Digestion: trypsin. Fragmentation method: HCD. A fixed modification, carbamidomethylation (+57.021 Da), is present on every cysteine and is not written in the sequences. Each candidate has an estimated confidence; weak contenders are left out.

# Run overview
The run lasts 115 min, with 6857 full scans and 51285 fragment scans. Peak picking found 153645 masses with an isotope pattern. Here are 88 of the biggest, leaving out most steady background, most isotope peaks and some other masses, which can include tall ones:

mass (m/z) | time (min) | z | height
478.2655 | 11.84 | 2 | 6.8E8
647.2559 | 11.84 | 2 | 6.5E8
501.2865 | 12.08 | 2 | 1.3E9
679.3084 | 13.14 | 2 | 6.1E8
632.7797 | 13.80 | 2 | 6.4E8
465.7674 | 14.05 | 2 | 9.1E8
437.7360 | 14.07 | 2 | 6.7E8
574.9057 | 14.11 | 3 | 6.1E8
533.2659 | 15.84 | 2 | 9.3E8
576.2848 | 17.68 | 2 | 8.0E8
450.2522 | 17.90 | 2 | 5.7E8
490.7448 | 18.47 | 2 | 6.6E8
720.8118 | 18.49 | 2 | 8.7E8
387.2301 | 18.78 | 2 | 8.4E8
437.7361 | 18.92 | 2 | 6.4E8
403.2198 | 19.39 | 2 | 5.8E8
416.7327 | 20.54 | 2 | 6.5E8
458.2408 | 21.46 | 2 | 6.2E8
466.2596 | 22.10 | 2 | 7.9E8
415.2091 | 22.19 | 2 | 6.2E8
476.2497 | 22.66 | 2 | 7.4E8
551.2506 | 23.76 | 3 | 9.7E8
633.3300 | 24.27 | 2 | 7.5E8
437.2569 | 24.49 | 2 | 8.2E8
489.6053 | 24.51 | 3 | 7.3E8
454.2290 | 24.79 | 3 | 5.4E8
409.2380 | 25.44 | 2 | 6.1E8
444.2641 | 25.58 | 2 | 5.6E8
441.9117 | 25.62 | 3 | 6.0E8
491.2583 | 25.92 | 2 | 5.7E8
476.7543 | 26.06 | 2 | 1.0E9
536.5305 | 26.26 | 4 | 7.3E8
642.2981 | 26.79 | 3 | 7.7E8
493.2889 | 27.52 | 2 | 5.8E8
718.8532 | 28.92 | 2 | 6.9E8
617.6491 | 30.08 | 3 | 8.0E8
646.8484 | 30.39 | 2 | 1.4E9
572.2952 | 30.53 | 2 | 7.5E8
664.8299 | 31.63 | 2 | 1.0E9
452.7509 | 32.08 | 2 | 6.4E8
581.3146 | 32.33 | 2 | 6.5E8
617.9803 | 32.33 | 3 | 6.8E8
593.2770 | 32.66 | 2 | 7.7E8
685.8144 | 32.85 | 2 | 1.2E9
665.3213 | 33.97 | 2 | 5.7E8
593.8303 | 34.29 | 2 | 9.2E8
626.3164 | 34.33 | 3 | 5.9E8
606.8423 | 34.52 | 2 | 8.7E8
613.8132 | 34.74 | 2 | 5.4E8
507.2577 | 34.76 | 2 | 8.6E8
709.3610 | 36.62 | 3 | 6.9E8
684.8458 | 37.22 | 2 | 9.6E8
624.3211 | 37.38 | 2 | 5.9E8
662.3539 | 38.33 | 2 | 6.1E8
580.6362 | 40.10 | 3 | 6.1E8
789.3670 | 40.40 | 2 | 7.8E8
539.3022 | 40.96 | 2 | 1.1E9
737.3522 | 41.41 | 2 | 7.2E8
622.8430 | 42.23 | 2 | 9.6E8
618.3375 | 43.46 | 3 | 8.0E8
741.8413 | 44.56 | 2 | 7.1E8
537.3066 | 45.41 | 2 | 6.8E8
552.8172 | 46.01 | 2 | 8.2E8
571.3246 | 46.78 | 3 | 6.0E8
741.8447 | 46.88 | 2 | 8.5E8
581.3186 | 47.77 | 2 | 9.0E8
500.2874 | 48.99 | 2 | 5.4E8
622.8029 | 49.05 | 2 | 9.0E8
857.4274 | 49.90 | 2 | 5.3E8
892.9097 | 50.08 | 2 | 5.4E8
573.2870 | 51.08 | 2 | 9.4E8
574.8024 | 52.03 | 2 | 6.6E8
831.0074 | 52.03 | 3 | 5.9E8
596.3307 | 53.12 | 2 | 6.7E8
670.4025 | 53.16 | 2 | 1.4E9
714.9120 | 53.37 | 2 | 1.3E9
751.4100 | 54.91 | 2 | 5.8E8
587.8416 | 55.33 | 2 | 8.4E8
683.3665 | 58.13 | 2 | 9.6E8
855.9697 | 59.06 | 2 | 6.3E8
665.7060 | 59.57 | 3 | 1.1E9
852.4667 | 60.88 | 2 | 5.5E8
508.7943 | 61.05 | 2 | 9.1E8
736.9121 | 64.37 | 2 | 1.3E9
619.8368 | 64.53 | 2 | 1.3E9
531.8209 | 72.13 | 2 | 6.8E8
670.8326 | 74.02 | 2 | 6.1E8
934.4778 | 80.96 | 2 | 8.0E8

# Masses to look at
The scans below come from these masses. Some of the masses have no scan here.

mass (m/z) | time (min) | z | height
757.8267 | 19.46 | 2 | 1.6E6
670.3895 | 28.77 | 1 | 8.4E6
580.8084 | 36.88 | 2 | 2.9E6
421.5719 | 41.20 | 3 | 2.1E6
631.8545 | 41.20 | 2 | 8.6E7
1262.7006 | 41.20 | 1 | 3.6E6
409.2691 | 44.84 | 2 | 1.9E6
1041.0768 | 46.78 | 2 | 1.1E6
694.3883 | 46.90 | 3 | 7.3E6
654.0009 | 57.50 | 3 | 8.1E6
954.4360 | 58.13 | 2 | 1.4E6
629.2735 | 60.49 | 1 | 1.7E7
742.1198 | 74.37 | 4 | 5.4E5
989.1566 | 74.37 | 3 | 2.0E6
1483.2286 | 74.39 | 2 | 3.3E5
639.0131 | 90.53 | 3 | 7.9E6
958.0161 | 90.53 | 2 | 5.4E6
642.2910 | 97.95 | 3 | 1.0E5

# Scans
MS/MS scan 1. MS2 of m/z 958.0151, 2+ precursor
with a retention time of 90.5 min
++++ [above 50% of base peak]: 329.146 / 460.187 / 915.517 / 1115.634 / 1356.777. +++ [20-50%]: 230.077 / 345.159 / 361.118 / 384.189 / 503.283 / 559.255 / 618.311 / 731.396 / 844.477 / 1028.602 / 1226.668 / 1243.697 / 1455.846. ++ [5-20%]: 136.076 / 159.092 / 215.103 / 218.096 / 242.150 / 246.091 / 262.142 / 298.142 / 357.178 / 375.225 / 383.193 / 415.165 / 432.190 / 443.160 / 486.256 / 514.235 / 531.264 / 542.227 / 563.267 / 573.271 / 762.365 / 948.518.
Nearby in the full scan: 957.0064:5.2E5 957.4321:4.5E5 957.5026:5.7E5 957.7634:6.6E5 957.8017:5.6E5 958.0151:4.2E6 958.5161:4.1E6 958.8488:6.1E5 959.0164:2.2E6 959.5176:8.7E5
Candidate: VDNMVIQSIALLDQLDK
Certainty: confident
Peak labels:
| m/z | ion |
|---|---|
| 262.142 | y2 |
| 375.225 | y3 |
| 503.283 | y4 |
| 618.311 | y5 |
| 731.396 | y6 |
| 844.477 | y7 |
| 915.517 | y8 |
| 1028.602 | y9 |
| 1115.634 | y10 |
| 1243.697 | y11 |
| 1356.777 | y12 |
| 1455.846 | y13 |
| 215.103 | b2 |
| 329.146 | b3 |
| 460.187 | b4 |
| 559.255 | b5 |
| 486.256 | y4-NH3 |
| 1226.668 | y11-NH3 |
| 443.160 | b4-NH3 |
| 542.227 | b5-NH3 |
| 432.190 | a4 |
| 531.264 | a5 |
| 218.096 | int NM-CO |
| 230.077 | int DN |
| 242.150 | int IQ |
| 246.091 | int NM |
| 345.159 | int NMV |
| 357.178 | int LDQ |
| 361.118 | int DNM |

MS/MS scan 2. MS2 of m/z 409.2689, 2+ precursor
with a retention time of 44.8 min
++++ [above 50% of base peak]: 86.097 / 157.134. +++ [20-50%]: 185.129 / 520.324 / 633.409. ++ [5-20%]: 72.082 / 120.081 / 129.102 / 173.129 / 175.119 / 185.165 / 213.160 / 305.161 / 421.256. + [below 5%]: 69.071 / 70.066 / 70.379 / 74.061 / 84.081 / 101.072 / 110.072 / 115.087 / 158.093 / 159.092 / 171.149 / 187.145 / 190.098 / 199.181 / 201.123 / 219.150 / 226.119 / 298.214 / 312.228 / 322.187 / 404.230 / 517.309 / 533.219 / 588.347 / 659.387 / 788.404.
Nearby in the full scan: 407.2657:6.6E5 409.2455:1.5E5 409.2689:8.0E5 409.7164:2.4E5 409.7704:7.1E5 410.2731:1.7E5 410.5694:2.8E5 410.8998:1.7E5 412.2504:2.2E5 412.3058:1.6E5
Candidate: AIIVVFR
Certainty: confident
Peak labels:
| m/z | ion |
|---|---|
| 175.119 | y1 |
| 322.187 | y2 |
| 421.256 | y3 |
| 520.324 | y4 |
| 633.409 | y5 |
| 185.129 | b2 |
| 298.214 | b3 |
| 158.093 | y1-NH3 |
| 305.161 | y2-NH3 |
| 404.230 | y3-NH3 |
| 157.134 | a2 |
| 185.165 | int IV-CO |
| 213.160 | int IV |
| 312.228 | int IVV |
| 72.082 | imm. V |
| 86.097 | imm. L/I |
| 120.081 | imm. F |

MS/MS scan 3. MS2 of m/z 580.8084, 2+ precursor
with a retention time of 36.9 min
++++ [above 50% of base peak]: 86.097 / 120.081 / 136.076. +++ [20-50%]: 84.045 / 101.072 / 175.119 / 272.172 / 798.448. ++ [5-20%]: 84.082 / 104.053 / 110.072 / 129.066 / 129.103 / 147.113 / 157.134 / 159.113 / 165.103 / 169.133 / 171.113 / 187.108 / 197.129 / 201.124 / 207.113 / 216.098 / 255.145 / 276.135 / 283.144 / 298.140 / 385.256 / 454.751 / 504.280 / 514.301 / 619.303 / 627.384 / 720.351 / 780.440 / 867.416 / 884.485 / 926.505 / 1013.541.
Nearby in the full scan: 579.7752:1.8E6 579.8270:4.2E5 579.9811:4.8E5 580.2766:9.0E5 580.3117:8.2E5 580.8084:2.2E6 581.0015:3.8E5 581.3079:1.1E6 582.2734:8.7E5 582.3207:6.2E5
Candidate: FSQGNLEIPR
Certainty: confident
Peak labels:
| m/z | ion |
|---|---|
| 175.119 | y1 |
| 272.172 | y2 |
| 385.256 | y3 |
| 514.301 | y4 |
| 627.384 | y5 |
| 798.448 | y7 |
| 926.505 | y8 |
| 1013.541 | y9 |
| 255.145 | y2-NH3 |
| 780.440 | y7-H2O |
| 454.751 | y8-H2O 2+ |
| 207.113 | a2 |
| 216.098 | int SQ |
| 84.045 | imm. E-H2O |
| 86.097 | imm. L/I |
| 101.072 | imm. Q |
| 120.081 | imm. F |

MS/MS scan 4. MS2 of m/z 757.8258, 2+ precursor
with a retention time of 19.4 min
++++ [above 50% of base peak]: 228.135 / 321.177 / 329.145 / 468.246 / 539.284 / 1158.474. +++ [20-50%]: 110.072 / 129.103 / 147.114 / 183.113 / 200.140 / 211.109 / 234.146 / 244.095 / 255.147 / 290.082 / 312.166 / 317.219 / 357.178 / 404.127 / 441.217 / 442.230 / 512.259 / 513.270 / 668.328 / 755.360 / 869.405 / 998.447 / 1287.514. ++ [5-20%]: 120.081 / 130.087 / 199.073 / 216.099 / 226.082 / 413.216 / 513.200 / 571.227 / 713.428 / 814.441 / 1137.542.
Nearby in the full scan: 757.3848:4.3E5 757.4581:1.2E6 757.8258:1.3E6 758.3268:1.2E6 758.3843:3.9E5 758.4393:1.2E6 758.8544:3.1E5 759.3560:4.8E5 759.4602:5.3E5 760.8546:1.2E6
Candidate: INECENSEAFSSK
Certainty: confident
Peak labels:
| m/z | ion |
|---|---|
| 147.114 | y1 |
| 234.146 | y2 |
| 321.177 | y3 |
| 468.246 | y4 |
| 539.284 | y5 |
| 668.328 | y6 |
| 755.360 | y7 |
| 869.405 | y8 |
| 998.447 | y9 |
| 1158.474 | y10 |
| 1287.514 | y11 |
| 228.135 | b2 |
| 357.178 | b3 |
| 129.103 | y1-H2O |
| 130.087 | y1-NH3 |
| 571.227 | y10-NH3 2+ |
| 211.109 | b2-NH3 |
| 200.140 | a2 |
| 216.099 | int NE-CO |
| 226.082 | int NE-H2O |
| 244.095 | int NE |
| 290.082 | int EC |
| 404.127 | int NEC |
| 120.081 | imm. F |

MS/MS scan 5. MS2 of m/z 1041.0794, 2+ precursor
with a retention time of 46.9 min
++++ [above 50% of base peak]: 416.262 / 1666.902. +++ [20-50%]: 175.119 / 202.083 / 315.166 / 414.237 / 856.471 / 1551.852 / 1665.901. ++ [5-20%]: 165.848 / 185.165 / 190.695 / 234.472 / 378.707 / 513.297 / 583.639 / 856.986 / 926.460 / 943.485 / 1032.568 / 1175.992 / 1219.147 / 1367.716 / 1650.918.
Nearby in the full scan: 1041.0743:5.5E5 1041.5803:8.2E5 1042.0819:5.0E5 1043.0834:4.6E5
Candidate: SNLVVIAATNRPNSIDGALR
Certainty: fairly confident
Peak labels:
| m/z | ion |
|---|---|
| 175.119 | y1 |
| 416.262 | y4 |
| 202.083 | b2 |
| 315.166 | b3 |
| 414.237 | b4 |
| 513.297 | b5 |
| 1665.901 | b16 |
| 1367.716 | y13-NH3 |
| 1551.852 | y15-NH3 |
| 1650.918 | y16-NH3 |
| 1032.568 | prec-NH3 2+ |
| 1666.902 | b16 13C |

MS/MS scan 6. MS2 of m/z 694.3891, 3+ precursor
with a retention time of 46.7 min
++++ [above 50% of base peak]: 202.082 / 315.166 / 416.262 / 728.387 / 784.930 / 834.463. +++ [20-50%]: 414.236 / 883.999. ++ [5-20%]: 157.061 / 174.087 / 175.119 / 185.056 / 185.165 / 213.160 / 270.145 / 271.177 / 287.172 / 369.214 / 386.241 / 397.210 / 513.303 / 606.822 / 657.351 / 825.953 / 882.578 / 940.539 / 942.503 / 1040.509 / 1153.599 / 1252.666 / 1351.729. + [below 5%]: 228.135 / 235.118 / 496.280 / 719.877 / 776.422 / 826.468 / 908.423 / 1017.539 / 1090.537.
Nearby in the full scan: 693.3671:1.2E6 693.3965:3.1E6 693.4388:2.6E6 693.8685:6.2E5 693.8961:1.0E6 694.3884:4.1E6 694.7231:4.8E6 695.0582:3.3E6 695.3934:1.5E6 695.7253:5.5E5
Same neutral mass as scan 5, at another charge and at about the same time. Shared peaks include scan 5's b2, b3, b4, b5, y1 and y4.
Candidate: SNLVVIAATNRPNSIDGALR
Certainty: confident
Peak labels:
| m/z | ion |
|---|---|
| 175.119 | y1 |
| 416.262 | y4 |
| 942.503 | y9 |
| 606.822 | y11 2+ |
| 657.351 | y12 2+ |
| 728.387 | y14 2+ |
| 784.930 | y15 2+ |
| 834.463 | y16 2+ |
| 883.999 | y17 2+ |
| 940.539 | y18 2+ |
| 202.082 | b2 |
| 315.166 | b3 |
| 414.236 | b4 |
| 513.303 | b5 |
| 271.177 | y2-NH3 |
| 719.877 | y14-NH3 2+ |
| 776.422 | y15-NH3 2+ |
| 825.953 | y16-NH3 2+ |
| 185.056 | b2-NH3 |
| 397.210 | b4-NH3 |
| 496.280 | b5-NH3 |
| 174.087 | a2 |
| 287.172 | a3 |
| 386.241 | a4 |
| 185.165 | int LV-CO |
| 213.160 | int LV |
| 228.135 | int NL |

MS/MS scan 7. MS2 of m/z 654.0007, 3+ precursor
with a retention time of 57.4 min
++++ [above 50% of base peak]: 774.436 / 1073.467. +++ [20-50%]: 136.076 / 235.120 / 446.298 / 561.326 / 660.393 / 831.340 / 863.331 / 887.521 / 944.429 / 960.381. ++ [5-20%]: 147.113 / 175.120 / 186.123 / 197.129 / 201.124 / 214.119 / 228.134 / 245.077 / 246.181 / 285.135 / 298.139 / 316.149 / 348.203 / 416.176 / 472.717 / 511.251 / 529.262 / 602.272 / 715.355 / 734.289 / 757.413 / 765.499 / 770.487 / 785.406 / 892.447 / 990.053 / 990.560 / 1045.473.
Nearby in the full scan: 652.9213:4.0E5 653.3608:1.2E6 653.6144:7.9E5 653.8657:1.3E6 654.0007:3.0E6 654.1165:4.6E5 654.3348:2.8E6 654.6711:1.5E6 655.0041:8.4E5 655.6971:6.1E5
Candidate: IPHFGYNDEINVDSLVK
Certainty: confident
Peak labels:
| m/z | ion |
|---|---|
| 147.113 | y1 |
| 246.181 | y2 |
| 446.298 | y4 |
| 561.326 | y5 |
| 660.393 | y6 |
| 774.436 | y7 |
| 887.521 | y8 |
| 348.203 | b3 |
| 715.355 | b6 |
| 944.429 | b8 |
| 472.717 | b8 2+ |
| 1073.467 | b9 |
| 757.413 | y7-NH3 |
| 1045.473 | a9 |
| 186.123 | int NV-CO |
| 201.124 | int SL |
| 214.119 | int NV |
| 228.134 | int IN |
| 235.120 | int PH |
| 245.077 | int DE |
| 285.135 | int HF |
| 298.139 | int DSL-H2O |
| 316.149 | int DSL |
| 416.176 | int NVDS |
| 602.272 | int PHFGY |
| 136.076 | imm. Y |

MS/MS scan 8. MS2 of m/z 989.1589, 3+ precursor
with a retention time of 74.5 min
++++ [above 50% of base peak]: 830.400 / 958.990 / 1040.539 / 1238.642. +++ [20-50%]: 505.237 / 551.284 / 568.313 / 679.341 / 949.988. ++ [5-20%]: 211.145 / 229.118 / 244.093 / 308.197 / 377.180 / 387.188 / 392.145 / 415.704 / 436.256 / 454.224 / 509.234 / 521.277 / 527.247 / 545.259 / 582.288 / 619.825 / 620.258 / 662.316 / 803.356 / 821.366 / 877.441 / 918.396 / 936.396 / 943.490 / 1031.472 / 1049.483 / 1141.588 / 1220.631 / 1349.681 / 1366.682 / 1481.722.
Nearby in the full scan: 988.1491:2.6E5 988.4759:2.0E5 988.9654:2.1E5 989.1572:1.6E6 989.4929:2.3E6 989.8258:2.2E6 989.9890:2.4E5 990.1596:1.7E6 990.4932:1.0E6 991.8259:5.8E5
Candidate: DLGTSAFEDLPPLQDQPTPLPIDQSDR
Certainty: confident
Peak labels:
| m/z | ion |
|---|---|
| 377.180 | y3 |
| 505.237 | y4 |
| 620.258 | y5 |
| 830.400 | y7 |
| 415.704 | y7 2+ |
| 943.490 | y8 |
| 1040.539 | y9 |
| 1141.588 | y10 |
| 1238.642 | y11 |
| 619.825 | y11 2+ |
| 1366.682 | y12 |
| 1481.722 | y13 |
| 958.990 | y17 2+ |
| 229.118 | b2 |
| 387.188 | b4 |
| 545.259 | b6 |
| 821.366 | b8 |
| 936.396 | b9 |
| 1049.483 | b10 |
| 1220.631 | y11-H2O |
| 1349.681 | y12-NH3 |
| 949.988 | y17-H2O 2+ |
| 527.247 | b6-H2O |
| 803.356 | b8-H2O |
| 918.396 | b9-H2O |
| 1031.472 | b10-H2O |
| 211.145 | int LP |
| 244.093 | int QD |
| 308.197 | int LPP |
| 392.145 | int FED |
| 436.256 | int PPLQ |
| 551.284 | int PPLQD |
| 582.288 | int PLQDQ |
| 679.341 | int PPLQDQ |

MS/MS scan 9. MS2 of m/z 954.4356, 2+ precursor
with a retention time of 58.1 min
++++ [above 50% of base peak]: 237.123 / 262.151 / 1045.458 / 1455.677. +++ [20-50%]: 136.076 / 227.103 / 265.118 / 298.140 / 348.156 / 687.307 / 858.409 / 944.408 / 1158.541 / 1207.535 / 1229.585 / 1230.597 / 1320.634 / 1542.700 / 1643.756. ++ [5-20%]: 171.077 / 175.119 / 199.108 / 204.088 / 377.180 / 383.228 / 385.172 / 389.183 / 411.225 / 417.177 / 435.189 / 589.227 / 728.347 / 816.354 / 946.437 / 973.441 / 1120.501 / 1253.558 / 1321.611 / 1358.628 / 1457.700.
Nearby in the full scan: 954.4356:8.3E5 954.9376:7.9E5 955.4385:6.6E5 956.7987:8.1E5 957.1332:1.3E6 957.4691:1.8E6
Candidate: TYTSPEAITQEFYDSR
Certainty: confident
Peak labels:
| m/z | ion |
|---|---|
| 175.119 | y1 |
| 262.151 | y2 |
| 377.180 | y3 |
| 687.307 | y5 |
| 816.354 | y6 |
| 944.408 | y7 |
| 1045.458 | y8 |
| 1158.541 | y9 |
| 1229.585 | y10 |
| 1358.628 | y11 |
| 1455.677 | y12 |
| 728.347 | y12 2+ |
| 1542.700 | y13 |
| 1643.756 | y14 |
| 265.118 | b2 |
| 348.156 | b3-H2O |
| 435.189 | b4-H2O |
| 237.123 | a2 |
| 199.108 | int PE-CO |
| 227.103 | int PE |
| 298.140 | int PEA |
| 385.172 | int SPEA |
| 411.225 | int PEAI |
| 136.076 | imm. Y |
| 1230.597 | y10 13C |

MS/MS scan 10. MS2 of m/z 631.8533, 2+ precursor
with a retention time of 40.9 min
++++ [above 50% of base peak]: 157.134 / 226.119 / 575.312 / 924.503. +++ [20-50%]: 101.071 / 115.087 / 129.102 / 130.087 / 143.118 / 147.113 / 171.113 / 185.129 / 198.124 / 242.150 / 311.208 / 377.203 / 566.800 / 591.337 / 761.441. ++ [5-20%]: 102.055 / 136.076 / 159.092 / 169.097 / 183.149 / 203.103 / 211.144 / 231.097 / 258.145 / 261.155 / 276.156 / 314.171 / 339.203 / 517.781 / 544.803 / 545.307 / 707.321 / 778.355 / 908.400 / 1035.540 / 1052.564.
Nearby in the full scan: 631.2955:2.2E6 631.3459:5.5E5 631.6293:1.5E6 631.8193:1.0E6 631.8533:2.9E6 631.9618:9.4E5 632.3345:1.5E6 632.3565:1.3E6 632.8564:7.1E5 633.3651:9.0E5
Candidate: IPQYGITLTEK
Certainty: confident
Peak labels:
| m/z | ion |
|---|---|
| 147.113 | y1 |
| 276.156 | y2 |
| 377.203 | y3 |
| 591.337 | y5 |
| 761.441 | y7 |
| 924.503 | y8 |
| 1052.564 | y9 |
| 575.312 | y10 2+ |
| 211.144 | b2 |
| 339.203 | b3 |
| 129.102 | y1-H2O |
| 130.087 | y1-NH3 |
| 258.145 | y2-H2O |
| 1035.540 | y9-NH3 |
| 517.781 | y9-H2O 2+ |
| 566.800 | y10-NH3 2+ |
| 183.149 | a2 |
| 311.208 | a3 |
| 143.118 | int GI-CO |
| 171.113 | int GI |
| 198.124 | int PQ-CO |
| 203.103 | int TE-CO |
| 226.119 | int PQ |
| 231.097 | int TE |
| 101.071 | imm. Q |
| 102.055 | imm. E |
| 136.076 | imm. Y |

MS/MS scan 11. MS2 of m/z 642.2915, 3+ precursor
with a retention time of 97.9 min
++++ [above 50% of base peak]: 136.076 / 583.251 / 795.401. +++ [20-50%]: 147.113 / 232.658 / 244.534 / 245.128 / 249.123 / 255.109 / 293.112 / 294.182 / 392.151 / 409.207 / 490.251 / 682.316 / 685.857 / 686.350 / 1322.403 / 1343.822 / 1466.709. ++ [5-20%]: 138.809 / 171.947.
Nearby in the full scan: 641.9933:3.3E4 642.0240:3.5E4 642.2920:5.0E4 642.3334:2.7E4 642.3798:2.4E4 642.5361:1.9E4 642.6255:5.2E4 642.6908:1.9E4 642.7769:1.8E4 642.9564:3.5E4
Candidate: no peptide assigned

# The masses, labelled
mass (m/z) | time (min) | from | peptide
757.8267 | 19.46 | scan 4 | INECENSEAFSSK
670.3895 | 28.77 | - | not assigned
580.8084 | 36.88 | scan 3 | FSQGNLEIPR
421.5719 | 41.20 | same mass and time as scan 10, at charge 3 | IPQYGITLTEK
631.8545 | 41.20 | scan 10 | IPQYGITLTEK
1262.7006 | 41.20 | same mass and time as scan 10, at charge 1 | IPQYGITLTEK
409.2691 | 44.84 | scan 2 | AIIVVFR
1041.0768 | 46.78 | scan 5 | SNLVVIAATNRPNSIDGALR
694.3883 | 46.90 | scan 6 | SNLVVIAATNRPNSIDGALR
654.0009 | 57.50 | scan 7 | IPHFGYNDEINVDSLVK
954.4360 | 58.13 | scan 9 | TYTSPEAITQEFYDSR
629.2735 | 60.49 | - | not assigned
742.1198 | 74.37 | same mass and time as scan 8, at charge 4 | DLGTSAFEDLPPLQDQPTPLPIDQSDR
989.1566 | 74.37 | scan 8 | DLGTSAFEDLPPLQDQPTPLPIDQSDR
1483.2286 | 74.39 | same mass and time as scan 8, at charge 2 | DLGTSAFEDLPPLQDQPTPLPIDQSDR
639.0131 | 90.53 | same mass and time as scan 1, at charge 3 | VDNMVIQSIALLDQLDK
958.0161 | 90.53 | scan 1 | VDNMVIQSIALLDQLDK
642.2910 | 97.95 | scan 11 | not assigned